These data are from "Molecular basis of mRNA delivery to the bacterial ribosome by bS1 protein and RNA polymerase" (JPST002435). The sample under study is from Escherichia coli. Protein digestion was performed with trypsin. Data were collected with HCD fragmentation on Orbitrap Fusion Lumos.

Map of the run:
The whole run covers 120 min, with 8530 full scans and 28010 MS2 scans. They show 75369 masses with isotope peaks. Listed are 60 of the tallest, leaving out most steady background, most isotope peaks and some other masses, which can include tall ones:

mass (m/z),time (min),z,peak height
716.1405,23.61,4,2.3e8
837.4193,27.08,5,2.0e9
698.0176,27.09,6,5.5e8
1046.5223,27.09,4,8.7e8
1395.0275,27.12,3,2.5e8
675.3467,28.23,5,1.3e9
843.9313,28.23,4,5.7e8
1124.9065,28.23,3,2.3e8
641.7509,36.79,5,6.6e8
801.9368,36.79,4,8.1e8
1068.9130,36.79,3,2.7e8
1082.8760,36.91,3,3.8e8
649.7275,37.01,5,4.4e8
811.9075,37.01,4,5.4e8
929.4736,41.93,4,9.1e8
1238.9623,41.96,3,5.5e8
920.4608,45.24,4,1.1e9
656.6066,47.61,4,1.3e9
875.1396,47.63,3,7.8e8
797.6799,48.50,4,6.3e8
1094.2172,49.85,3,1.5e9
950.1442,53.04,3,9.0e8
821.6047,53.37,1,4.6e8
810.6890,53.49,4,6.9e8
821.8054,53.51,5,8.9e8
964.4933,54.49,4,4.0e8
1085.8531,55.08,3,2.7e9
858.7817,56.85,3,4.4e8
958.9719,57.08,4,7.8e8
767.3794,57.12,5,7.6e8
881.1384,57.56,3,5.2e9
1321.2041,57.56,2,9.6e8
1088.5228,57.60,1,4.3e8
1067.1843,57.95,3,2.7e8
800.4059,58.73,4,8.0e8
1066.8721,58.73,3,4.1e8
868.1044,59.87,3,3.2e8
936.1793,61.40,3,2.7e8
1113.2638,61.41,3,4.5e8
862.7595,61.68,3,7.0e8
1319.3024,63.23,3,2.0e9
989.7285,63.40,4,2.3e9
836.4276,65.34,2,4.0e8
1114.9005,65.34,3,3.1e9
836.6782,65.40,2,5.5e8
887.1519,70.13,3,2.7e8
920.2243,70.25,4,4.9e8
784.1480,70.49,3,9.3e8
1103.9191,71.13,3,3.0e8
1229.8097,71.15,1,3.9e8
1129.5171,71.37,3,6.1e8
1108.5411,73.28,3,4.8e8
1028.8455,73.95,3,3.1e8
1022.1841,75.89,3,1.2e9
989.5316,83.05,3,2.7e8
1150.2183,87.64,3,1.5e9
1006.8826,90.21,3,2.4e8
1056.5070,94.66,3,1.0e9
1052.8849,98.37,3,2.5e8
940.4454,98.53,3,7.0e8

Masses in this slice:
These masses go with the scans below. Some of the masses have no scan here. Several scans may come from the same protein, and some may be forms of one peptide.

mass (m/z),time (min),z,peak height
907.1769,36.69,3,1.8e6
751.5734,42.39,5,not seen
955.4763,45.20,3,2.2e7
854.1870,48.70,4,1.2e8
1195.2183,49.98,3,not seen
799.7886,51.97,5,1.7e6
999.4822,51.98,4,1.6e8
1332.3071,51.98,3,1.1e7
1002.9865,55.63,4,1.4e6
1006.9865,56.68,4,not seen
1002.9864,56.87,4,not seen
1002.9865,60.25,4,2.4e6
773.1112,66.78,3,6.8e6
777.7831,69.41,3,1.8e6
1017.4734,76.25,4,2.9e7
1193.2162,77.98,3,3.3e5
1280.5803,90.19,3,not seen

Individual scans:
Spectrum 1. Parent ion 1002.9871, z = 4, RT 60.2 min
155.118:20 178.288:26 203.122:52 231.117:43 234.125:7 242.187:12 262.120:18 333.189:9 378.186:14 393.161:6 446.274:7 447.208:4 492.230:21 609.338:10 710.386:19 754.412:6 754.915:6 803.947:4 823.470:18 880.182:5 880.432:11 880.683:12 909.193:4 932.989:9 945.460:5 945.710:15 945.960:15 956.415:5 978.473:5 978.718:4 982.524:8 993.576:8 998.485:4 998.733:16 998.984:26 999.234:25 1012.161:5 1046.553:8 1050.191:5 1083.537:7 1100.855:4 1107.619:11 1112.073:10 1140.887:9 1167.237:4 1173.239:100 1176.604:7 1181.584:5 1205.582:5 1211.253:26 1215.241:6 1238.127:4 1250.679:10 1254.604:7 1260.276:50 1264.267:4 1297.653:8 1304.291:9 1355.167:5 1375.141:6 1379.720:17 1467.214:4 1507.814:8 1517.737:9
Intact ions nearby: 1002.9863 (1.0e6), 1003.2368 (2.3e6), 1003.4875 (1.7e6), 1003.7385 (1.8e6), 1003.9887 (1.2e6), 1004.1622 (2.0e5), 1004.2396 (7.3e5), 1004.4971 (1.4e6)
Peak assignments: y3 (333.189), y4 (446.274), y5 (609.338), y6 (710.386), y7 (823.470), y9 (993.576), y10 (1107.619), y11 (1250.679), y12 (1379.720), y13 (1507.814), y13^2 (754.412), y14^2 (803.947), y16^2 (932.989), y17^2 (982.524), y18^2 (1046.553), y19^2 (1112.073), y22^2 (1297.653), y23^2 (1355.167), y25^2 (1467.214), y25^3 (978.473), y26^2 (1517.737), y26^3 (1012.161), y28^3 (1083.537), y30^3 (1140.887), y31^3 (1173.239), y32^3 (1211.253), y33^3 (1260.276), y33^4 (945.460), b2 (231.117), b3 (378.186), b4 (492.230), a2 (203.122), precursor-H2O^4 (998.485), precursor-NH3^4 (998.733), int FN-CO (234.125), int FN (262.120), int MFN (393.161), y13^2 M+1 (754.915), y33^4 M+1 (945.710), y33^4 M+2 (945.960), precursor-NH3^4 M+1 (998.984), precursor-NH3^4 M+2 (999.234)
Hits:
1. VMFNPGDTITSHDGWQMQVEEVKEE[Methyl]NGLLTYIGTR 85%
2. VMFNPGDTITSHDGWQMQVEEVKE[Methyl]ENGLLTYIGTR 5%
Localization is not certain.
Protein: RNA polymerase-associated protein RapA (rapA, P60241)

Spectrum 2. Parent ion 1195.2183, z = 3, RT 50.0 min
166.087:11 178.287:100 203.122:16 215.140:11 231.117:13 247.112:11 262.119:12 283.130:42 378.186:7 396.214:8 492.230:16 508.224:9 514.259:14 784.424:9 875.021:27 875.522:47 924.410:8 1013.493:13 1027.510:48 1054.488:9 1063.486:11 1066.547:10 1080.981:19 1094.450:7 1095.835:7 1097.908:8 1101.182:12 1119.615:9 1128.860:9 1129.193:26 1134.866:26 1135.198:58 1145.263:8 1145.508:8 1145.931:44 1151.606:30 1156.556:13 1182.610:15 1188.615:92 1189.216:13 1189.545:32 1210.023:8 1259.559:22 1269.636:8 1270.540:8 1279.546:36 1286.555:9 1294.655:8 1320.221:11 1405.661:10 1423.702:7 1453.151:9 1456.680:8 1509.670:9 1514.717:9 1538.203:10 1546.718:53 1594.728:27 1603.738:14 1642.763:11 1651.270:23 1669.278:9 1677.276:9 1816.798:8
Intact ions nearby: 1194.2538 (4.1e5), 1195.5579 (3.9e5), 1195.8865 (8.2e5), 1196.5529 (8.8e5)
Compared with scan 1, the neutral mass is about 425.29 Da lighter. Shared peaks include that scan's b2, b3 and b4.
Peak assignments: y2 (283.130), y3 (396.214), y9 (1066.547), y11 (1294.655), y12 (1423.702), y27^2 (1546.718), y28^2 (1603.738), y29^2 (1677.276), b2 (231.117), b3 (378.186), b4 (492.230), b19^2 (1080.981), b20^2 (1145.508), b21^2 (1210.023), b22^2 (1259.559), b26^2 (1509.670), b28^2 (1594.728), b29^2 (1651.270), y27-CH4SO^2 (1514.717), b29-NH3^2 (1642.763), a2 (203.122), precursor-H2O^3 (1189.216), precursor-NH3^3 (1189.545)
Hits:
1. VMFNPGDTITSHDGWQM[Oxidation]QVEEVKEENGLLTY 60%
2. VMFNP[Oxidation]GDTITSHDGWQMQVEEVKEENGLLTY 20%
3. VMFNPGDTITSHDGW[Oxidation]QMQVEEVKEENGLLTY 5%
Localization is not certain.
Protein: RNA polymerase-associated protein RapA (rapA, P60241)

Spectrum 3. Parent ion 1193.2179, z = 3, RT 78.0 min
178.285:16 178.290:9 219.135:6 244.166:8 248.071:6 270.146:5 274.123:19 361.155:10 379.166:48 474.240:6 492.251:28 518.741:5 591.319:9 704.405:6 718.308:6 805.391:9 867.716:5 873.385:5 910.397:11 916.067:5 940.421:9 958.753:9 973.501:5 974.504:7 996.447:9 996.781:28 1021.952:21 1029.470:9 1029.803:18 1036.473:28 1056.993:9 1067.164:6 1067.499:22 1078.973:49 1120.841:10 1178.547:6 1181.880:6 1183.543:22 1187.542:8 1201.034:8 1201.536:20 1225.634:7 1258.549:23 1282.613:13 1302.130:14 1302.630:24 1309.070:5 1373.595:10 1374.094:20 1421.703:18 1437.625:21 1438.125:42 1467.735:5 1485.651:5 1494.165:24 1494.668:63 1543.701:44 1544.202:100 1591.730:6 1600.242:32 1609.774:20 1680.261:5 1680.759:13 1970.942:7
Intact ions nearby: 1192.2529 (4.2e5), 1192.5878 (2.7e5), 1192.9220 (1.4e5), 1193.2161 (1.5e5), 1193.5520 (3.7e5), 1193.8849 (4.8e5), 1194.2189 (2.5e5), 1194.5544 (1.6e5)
Peak assignments: y2 (219.135), y3 (379.166), y4 (492.251), y5 (591.319), y6 (704.405), y12 (1421.703), b16^2 (940.421), b17^2 (1021.952), b18^2 (1078.973), b20^2 (1201.034), b21^2 (1258.549), b22^2 (1309.070), b23^2 (1373.595), b24^2 (1437.625), b25^2 (1494.165), b26^2 (1543.701), b27^2 (1600.242), b28^2 (1680.261), y3-H2O (361.155), y4-H2O (474.240), b25-NH3^2 (1485.651), b27-NH3^2 (1591.730), precursor-NH3^3 (1187.542), int PFDTEQ (718.308), b20^2 M+1 (1201.536), b23^2 M+1 (1374.094), b24^2 M+1 (1438.125), b25^2 M+1 (1494.668), b26^2 M+1 (1544.202), b28^2 M+1 (1680.759)
Hits:
1. FALFDDERYAEAQHDAYNPFDTEQLVIC[Carbamidomethyl]SL 90%
Protein: RNA polymerase-associated protein RapA (rapA, P60241)

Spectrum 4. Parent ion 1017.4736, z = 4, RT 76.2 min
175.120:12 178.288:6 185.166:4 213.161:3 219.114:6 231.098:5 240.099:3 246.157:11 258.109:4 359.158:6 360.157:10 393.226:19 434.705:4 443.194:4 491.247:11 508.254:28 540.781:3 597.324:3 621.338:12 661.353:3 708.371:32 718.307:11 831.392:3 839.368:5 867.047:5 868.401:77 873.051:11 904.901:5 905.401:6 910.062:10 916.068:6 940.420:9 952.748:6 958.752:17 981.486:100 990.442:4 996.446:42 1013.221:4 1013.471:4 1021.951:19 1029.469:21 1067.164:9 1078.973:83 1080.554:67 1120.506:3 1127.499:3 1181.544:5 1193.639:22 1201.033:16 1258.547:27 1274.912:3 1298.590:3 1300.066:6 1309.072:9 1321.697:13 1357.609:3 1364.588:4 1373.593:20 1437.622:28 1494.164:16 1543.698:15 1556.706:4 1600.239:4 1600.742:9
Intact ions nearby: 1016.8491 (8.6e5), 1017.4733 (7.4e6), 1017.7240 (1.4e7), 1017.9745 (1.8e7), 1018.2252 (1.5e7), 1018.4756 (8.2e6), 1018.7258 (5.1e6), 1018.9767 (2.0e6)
Relative to scan 3, this peptide measures about 489.23 Da heavier. Shared peaks include scan 3's b20^2, b21^2, b22^2, b23^2, b24^2, b25^2, b26^2 and b27^2. Shifted by that mass: that scan's y2 to 708.371 (y6 here), y3 to 868.401 (y7 here), y4 to 981.486 (y8 here), y5 to 1080.554 (y9 here), y6 to 1193.639 (y10 here).
Peak assignments: y1 (175.120), y2 (246.157), y3 (393.226), y4 (508.254), y5 (621.338), y6 (708.371), y7 (868.401), y7^2 (434.705), y8 (981.486), y8^2 (491.247), y9 (1080.554), y9^2 (540.781), y10 (1193.639), y10^2 (597.324), y11 (1321.697), y11^2 (661.353), b2 (219.114), b11 (1357.609), b13 (1556.706), b15^2 (904.901), b16^2 (940.420), b17^2 (1021.951), b18^2 (1078.973), b19^2 (1127.499), b20^2 (1201.033), b21^2 (1258.547), b21^3 (839.368), b22^2 (1309.072), b22^3 (873.051), b23^2 (1373.593), b23^3 (916.068), b24^2 (1437.622), b24^3 (958.752), b25^2 (1494.164), b25^3 (996.446), b26^2 (1543.698), b26^3 (1029.469), b27^2 (1600.239), b27^3 (1067.164), b28^3 (1120.506), b22-H2O^2 (1300.066), b23-H2O^2 (1364.588), precursor-NH3^4 (1013.221), int LV-CO (185.166), int LV (213.161), int TE (231.098), int EQ-H2O (240.099), int EQ (258.109), int TEQ (359.158), int PFD (360.157), int PFDTEQ (718.307), b15^2 M+1 (905.401), precursor-NH3^4 M+1 (1013.471), b27^2 M+1 (1600.742)
Hits:
1. FALFDDERYAEAQHDAYNPFDTEQLVIC[Carbamidomethyl]SLDFAR 99%
Protein: RNA polymerase-associated protein RapA (rapA, P60241)

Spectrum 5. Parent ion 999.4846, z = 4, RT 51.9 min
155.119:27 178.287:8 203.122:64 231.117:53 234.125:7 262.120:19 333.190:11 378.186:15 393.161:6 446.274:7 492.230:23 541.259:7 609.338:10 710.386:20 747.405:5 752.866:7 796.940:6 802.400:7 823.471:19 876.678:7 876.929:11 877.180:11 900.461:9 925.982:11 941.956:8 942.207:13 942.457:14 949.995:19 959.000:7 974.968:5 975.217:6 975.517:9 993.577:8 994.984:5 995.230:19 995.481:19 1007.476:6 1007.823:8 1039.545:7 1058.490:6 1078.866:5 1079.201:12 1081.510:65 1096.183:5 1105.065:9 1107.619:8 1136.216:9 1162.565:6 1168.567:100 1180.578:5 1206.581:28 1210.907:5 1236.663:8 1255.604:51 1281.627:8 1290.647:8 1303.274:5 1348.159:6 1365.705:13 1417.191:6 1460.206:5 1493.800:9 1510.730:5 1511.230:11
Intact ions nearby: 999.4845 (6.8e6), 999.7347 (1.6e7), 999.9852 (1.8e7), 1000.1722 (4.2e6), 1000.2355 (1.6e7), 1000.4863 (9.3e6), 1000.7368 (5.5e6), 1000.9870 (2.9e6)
Compared with scan 1, this peptide measures about 14.01 Da lighter. Recurring here: that scan's b4, y3, y4, y5, y6, y7, y9 and y10. Shifted by that mass, divided by the ion's charge: that scan's y11 to 1236.663, y12 to 1365.705, y13 to 1493.800, y13^2 to 747.405, y14^2 to 796.940.
Peak assignments: y3 (333.190), y4 (446.274), y5 (609.338), y6 (710.386), y7 (823.471), y9 (993.577), y10 (1107.619), y11 (1236.663), y12 (1365.705), y13 (1493.800), y13^2 (747.405), y14^2 (796.940), y16^2 (925.982), y17^2 (975.517), y18^2 (1039.545), y19^2 (1105.065), y22^2 (1290.647), y23^2 (1348.159), y25^2 (1460.206), y26^2 (1510.730), y28^3 (1078.866), y30^3 (1136.216), y31^3 (1168.567), y32^3 (1206.581), y33^3 (1255.604), y33^4 (941.956), b2 (231.117), b3 (378.186), b4 (492.230), a2 (203.122), precursor-H2O^4 (994.984), precursor-NH3^4 (995.230), int FN-CO (234.125), int FN (262.120), int MFN (393.161), y33^4 M+1 (942.207), y33^4 M+2 (942.457), precursor-NH3^4 M+1 (995.481), y28^3 M+1 (1079.201), y26^2 M+1 (1511.230)
Hits:
1. VMFNPGDTITSHDGWQMQVEEVKEENGLLTYIGTR 99%
Protein: RNA polymerase-associated protein RapA (rapA, P60241)

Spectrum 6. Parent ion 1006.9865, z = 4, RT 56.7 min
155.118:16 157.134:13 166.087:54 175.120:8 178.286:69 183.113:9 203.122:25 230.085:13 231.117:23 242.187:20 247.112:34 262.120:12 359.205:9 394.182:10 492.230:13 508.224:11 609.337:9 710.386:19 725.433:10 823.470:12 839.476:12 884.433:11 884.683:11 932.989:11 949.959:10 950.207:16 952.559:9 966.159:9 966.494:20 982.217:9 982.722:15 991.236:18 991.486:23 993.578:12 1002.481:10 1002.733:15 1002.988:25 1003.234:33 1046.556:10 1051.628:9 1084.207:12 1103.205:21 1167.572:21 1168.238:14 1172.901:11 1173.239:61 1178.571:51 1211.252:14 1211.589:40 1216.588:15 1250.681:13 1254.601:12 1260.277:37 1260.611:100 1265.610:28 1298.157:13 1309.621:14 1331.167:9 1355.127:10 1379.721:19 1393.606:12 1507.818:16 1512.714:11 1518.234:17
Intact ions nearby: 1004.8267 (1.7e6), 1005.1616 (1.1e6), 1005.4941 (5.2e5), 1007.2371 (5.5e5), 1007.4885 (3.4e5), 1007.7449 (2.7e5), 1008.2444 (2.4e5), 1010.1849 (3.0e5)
Peak assignments: y1 (175.120), y5 (609.337), y6 (710.386), y7 (823.470), y9 (993.578), y11 (1250.681), y12 (1379.721), y13 (1507.818), y16^2 (932.989), y18^2 (1046.556), y31^3 (1173.239), y32^3 (1211.252), y33^3 (1260.277), y34^4 (982.217), b2 (247.112), b3 (394.182), b4 (508.224), b2-CH4SO (183.113), precursor-H2O^4 (1002.481), precursor-NH3^4 (1002.733), precursor-NH3^4 M+1 (1002.988), precursor-NH3^4 M+2 (1003.234), y32^3 M+1 (1211.589), y33^3 M+1 (1260.611)
Hits:
1. VM[Oxidation]FNPGDTITSHDGWQMQVEEVKEE[Methyl]NGLLTYIGTR 35%
Protein: RNA polymerase-associated protein RapA (rapA, P60241), if the peptide is right

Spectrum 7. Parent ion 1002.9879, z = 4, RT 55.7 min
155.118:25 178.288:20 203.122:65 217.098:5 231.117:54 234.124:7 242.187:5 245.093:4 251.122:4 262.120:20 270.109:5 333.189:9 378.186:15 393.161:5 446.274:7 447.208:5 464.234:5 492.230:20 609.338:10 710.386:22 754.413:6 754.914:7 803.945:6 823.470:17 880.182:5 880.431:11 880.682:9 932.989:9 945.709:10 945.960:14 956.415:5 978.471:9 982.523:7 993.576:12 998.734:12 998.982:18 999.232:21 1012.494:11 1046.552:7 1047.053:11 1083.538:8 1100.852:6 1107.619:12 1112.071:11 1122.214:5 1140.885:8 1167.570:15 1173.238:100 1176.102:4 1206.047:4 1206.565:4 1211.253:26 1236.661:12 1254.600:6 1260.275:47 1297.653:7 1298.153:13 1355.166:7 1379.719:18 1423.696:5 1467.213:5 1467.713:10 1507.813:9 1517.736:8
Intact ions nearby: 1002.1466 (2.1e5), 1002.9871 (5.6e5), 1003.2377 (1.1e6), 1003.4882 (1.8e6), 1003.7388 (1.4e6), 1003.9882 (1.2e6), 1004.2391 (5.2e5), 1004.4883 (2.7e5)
Same precursor as scan 1, but 5 min earlier. A modification may sit on another residue here, which would move the fragments between the two sites. Shared peaks include scan 1's y25^2, y25^3, y26^2, y28^3, y30^3, y31^3, y32^3 and y33^3.
Peak assignments: y3 (333.189), y4 (446.274), y5 (609.338), y6 (710.386), y7 (823.470), y9 (993.576), y10 (1107.619), y11 (1236.661), y12 (1379.719), y13 (1507.813), y13^2 (754.413), y14^2 (803.945), y16^2 (932.989), y17^2 (982.523), y18^2 (1046.552), y19^2 (1112.071), y20^2 (1176.102), y22^2 (1297.653), y23^2 (1355.166), y24^2 (1423.696), y25^2 (1467.213), y25^3 (978.471), y26^2 (1517.736), y28^3 (1083.538), y30^3 (1140.885), y31^3 (1173.238), y32^3 (1211.253), y33^3 (1260.275), b2 (231.117), b3 (378.186), b4 (492.230), a2 (203.122), a4 (464.234), precursor-NH3^4 (998.734), int FN-CO (234.124), int FN (262.120), int PGD (270.109), int MFN (393.161), y13^2 M+1 (754.914), precursor-NH3^4 M+1 (998.982), precursor-NH3^4 M+2 (999.232), y18^2 M+1 (1047.053), y22^2 M+1 (1298.153), y25^2 M+1 (1467.713)
Hits:
1. VMFNPGDTITSHDGWQMQVEEVKE[Methyl]ENGLLTYIGTR 85%
Protein: RNA polymerase-associated protein RapA (rapA, P60241)

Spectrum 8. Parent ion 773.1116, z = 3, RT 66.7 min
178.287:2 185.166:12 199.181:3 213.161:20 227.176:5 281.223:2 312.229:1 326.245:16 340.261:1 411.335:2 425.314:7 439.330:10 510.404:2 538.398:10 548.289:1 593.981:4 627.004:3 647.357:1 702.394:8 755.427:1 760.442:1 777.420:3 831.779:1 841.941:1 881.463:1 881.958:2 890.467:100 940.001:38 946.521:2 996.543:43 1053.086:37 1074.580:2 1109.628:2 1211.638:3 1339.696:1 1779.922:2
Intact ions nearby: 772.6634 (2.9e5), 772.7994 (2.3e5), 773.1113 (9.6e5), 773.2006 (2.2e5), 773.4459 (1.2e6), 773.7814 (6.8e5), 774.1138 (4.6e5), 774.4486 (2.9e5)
Peak assignments: y4 (548.289), y5 (647.357), y6 (760.442), y7 (946.521), y8 (1074.580), y9 (1211.638), y10 (1339.696), y12^2 (777.420), y13^2 (841.941), y14 (1779.922), y14^2 (890.467), y15^2 (940.001), y16^2 (996.543), y17^2 (1053.086), y17^3 (702.394), y18^2 (1109.628), b2 (213.161), b3 (326.245), b4 (439.330), b5 (538.398), y14-H2O^2 (881.463), y14-NH3^2 (881.958), a2 (185.166), a4 (411.335), a5 (510.404), int LI-CO (199.181), int LI (227.176), int LII (340.261)
Hits:
1. VLIIVPETLQHQWLVEMLR 99%
Protein: RNA polymerase-associated protein RapA (rapA, P60241)

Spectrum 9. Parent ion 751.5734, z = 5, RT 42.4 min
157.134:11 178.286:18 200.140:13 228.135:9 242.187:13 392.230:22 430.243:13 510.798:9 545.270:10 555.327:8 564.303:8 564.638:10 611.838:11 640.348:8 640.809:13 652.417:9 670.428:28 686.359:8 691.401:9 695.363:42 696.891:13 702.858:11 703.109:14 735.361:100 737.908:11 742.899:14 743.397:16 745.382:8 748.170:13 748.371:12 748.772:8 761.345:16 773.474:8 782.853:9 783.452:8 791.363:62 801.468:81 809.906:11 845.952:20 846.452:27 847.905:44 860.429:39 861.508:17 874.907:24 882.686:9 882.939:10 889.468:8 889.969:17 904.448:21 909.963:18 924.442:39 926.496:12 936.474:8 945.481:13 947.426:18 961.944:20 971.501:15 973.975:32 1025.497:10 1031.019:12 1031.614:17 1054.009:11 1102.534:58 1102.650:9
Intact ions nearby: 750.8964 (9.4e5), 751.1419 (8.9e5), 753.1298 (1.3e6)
Peak assignments: y4 (430.243), y5 (545.270), y7 (761.345), y8 (947.426), y15^2 (874.907), y16^2 (924.442), y17^2 (973.975), b10^2 (640.809), b12^2 (791.363), b13^2 (847.905), b14^2 (904.448), b23^3 (936.474), b12-NH3^2 (782.853), precursor-NH3^5 (748.170), precursor-NH3^5 M+1 (748.371)
Hits:
1. QRLEHLC[Carbamidomethyl]E[Methyl]AEWDLLVVDEAHHLVWSEDAPSR 10%
2. QRLEHLC[Carbamidomethyl]EAE[Methyl]WDLLVVDEAHHLVWSEDAPSR 10%
3. QRLE[Methyl]HLC[Carbamidomethyl]EAEWDLLVVDEAHHLVWSEDAPSR 10%
4. QR[Methyl]LEHLC[Carbamidomethyl]EAEWDLLVVDEAHHLVWSEDAPSR 5%
Localization is not certain.
Protein: RNA polymerase-associated protein RapA (rapA, P60241), if the peptide is right

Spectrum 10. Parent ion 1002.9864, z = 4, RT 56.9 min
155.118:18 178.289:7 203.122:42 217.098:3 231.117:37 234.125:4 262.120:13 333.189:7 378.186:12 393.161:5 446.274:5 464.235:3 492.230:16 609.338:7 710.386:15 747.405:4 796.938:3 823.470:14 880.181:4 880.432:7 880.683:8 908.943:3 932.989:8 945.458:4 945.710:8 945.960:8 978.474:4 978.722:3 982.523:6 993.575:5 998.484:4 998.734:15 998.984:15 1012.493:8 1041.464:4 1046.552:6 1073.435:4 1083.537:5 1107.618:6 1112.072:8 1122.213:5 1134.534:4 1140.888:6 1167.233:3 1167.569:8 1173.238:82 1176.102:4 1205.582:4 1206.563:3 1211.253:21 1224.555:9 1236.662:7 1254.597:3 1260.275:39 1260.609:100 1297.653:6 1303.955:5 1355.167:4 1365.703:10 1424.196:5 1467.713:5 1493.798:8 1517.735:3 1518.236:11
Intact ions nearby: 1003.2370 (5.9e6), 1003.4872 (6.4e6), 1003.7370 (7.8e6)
Peak assignments: y3 (333.189), y4 (446.274), y5 (609.338), y6 (710.386), y7 (823.470), y9 (993.575), y10 (1107.618), y11 (1236.662), y12 (1365.703), y13 (1493.798), y13^2 (747.405), y14^2 (796.938), y16^2 (932.989), y17^2 (982.523), y18^2 (1046.552), y19^2 (1112.072), y20^2 (1176.102), y22^2 (1297.653), y23^2 (1355.167), y25^3 (978.474), y26^2 (1517.735), y28^3 (1083.537), y30^3 (1140.888), y31^3 (1173.238), y32^3 (1211.253), y33^3 (1260.275), y33^4 (945.458), y34^3 (1303.955), b2 (231.117), b3 (378.186), b4 (492.230), a2 (203.122), a4 (464.235), precursor-H2O^4 (998.484), precursor-NH3^4 (998.734), int FN-CO (234.125), int FN (262.120), int MFN (393.161), y33^4 M+1 (945.710), y33^4 M+2 (945.960), precursor-NH3^4 M+1 (998.984), y33^3 M+1 (1260.609), y26^2 M+1 (1518.236)
Hits:
1. VMFNPGDTITSHDGWQMQVEE[Methyl]VKEENGLLTYIGTR 45%
2. VMFNPGDTITSHDGWQMQVE[Methyl]EVKEENGLLTYIGTR 45%
Localization is not certain.
Protein: RNA polymerase-associated protein RapA (rapA, P60241)

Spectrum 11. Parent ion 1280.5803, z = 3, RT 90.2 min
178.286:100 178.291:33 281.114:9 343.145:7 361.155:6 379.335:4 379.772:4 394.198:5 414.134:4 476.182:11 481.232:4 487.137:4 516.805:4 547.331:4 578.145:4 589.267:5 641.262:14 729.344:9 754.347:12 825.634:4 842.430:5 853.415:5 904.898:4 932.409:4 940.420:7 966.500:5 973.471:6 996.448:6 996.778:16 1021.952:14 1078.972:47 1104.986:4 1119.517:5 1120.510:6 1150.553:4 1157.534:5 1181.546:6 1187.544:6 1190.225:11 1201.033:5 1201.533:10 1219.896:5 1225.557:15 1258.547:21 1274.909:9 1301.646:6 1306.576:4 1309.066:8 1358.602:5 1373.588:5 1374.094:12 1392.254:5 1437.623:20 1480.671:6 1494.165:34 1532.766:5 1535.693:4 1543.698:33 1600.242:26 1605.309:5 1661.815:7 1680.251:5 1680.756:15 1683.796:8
Relative to scan 4, this peptide measures about 227.15 Da lighter. Recurring here: scan 4's b20^2, b21^2, b22^2, b23^2, b24^2, b25^2, b26^2 and b27^2. Moved by the same mass: that scan's y4 to 281.114 (y2 here), y5 to 394.198 (y3 here), y6 to 481.232 (y4 here), y7 to 641.262 (y5 here), y8 to 754.347 (y6 here).
Peak assignments: y2 (281.114), y3 (394.198), y4 (481.232), y5 (641.262), y6 (754.347), y7 (853.415), y8 (966.500), y14 (1683.796), b9 (1157.534), b15^2 (904.898), b16^2 (940.420), b17^2 (1021.952), b18^2 (1078.972), b20^2 (1201.033), b21^2 (1258.547), b22^2 (1309.066), b23^2 (1373.588), b24^2 (1437.623), b25^2 (1494.165), b26^2 (1543.698), b27^2 (1600.242), b28^2 (1680.251), precursor-NH3^3 (1274.909), int IC[Carbamidomethyl]S-H2O (343.145), int IC[Carbamidomethyl]S (361.155), int C[Carbamidomethyl]SLD (476.182), b20^2 M+1 (1201.533), b23^2 M+1 (1374.094), b28^2 M+1 (1680.756)
Hits:
1. FALFDDERYAEAQHDAYNPFDTEQLVIC[Carbamidomethyl]SLDF 99%
Protein: RNA polymerase-associated protein RapA (rapA, P60241)

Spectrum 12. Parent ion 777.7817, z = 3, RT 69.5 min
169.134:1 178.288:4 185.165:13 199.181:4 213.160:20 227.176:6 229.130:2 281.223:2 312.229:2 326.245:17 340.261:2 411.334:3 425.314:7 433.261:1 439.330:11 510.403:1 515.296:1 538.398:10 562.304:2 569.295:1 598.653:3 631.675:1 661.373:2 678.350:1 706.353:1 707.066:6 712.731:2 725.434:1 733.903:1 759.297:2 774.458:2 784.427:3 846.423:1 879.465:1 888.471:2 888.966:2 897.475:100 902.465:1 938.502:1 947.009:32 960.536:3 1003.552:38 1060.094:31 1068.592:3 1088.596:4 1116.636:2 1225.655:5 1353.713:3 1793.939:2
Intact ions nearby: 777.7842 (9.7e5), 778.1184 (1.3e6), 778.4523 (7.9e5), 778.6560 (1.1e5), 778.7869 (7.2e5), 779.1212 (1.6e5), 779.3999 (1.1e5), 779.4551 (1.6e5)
Compared with scan 8, this peptide measures about 14.01 Da heavier. Shared peaks include that scan's b2, b3, b4 and b5. Shifted by that mass: that scan's y4 to 562.304, y5 to 661.373, y6 to 774.458, y7 to 960.536, y8 to 1088.596.
Peak assignments: y3 (433.261), y4 (562.304), y5 (661.373), y6 (774.458), y7 (960.536), y8 (1088.596), y9 (1225.655), y10 (1353.713), y11^2 (733.903), y12^2 (784.427), y14 (1793.939), y14^2 (897.475), y15^2 (947.009), y16^2 (1003.552), y17^2 (1060.094), y17^3 (707.066), y18^2 (1116.636), b2 (213.160), b3 (326.245), b4 (439.330), b5 (538.398), y14-H2O^2 (888.471), y14-NH3^2 (888.966), y15-NH3^2 (938.502), a2 (185.165), a4 (411.334), a5 (510.403), int LI-CO (199.181), int LI (227.176), int LII (340.261), int PETLQ (569.295), int PETLQH (706.353)
Hits:
1. VLIIVPETLQHQWLVEMLR[Methyl] 50%
2. VLIIVPETLQHQWLVE[Methyl]MLR 35%
Localization is not certain.
Protein: RNA polymerase-associated protein RapA (rapA, P60241)

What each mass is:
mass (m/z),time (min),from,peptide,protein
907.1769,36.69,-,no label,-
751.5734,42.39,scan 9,QRLEHLC[Carbamidomethyl]E[Methyl]AEWDLLVVDEAHHLVWSEDAPSR (only a guess),"rapA, if the peptide is right"
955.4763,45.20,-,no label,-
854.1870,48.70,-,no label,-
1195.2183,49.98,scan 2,VMFNPGDTITSHDGWQM[Oxidation]QVEEVKEENGLLTY (site uncertain),rapA
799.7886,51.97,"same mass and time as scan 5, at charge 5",VMFNPGDTITSHDGWQMQVEEVKEENGLLTYIGTR,rapA
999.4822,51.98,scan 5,VMFNPGDTITSHDGWQMQVEEVKEENGLLTYIGTR,rapA
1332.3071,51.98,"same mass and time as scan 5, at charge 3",VMFNPGDTITSHDGWQMQVEEVKEENGLLTYIGTR,rapA
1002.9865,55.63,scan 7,VMFNPGDTITSHDGWQMQVEEVKE[Methyl]ENGLLTYIGTR,rapA
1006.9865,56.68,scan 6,VM[Oxidation]FNPGDTITSHDGWQMQVEEVKEE[Methyl]NGLLTYIGTR (only a guess),"rapA, if the peptide is right"
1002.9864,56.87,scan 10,VMFNPGDTITSHDGWQMQVEE[Methyl]VKEENGLLTYIGTR (site uncertain),rapA
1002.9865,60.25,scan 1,VMFNPGDTITSHDGWQMQVEEVKEE[Methyl]NGLLTYIGTR (site uncertain),rapA
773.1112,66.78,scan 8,VLIIVPETLQHQWLVEMLR,rapA
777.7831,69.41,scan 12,VLIIVPETLQHQWLVEMLR[Methyl] (site uncertain),rapA
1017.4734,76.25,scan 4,FALFDDERYAEAQHDAYNPFDTEQLVIC[Carbamidomethyl]SLDFAR,rapA
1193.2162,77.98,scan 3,FALFDDERYAEAQHDAYNPFDTEQLVIC[Carbamidomethyl]SL,rapA
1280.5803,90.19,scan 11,FALFDDERYAEAQHDAYNPFDTEQLVIC[Carbamidomethyl]SLDF,rapA

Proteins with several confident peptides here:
- Scans 1, 2, 3, 4, 5, 7, 8, 10, 11 and 12: 6 peptides of RNA polymerase-associated protein RapA (rapA, P60241). These scans cover residues 53-87, 203-221 and 227-260 of its 968 residues. Scans 6 and 9 may belong here too.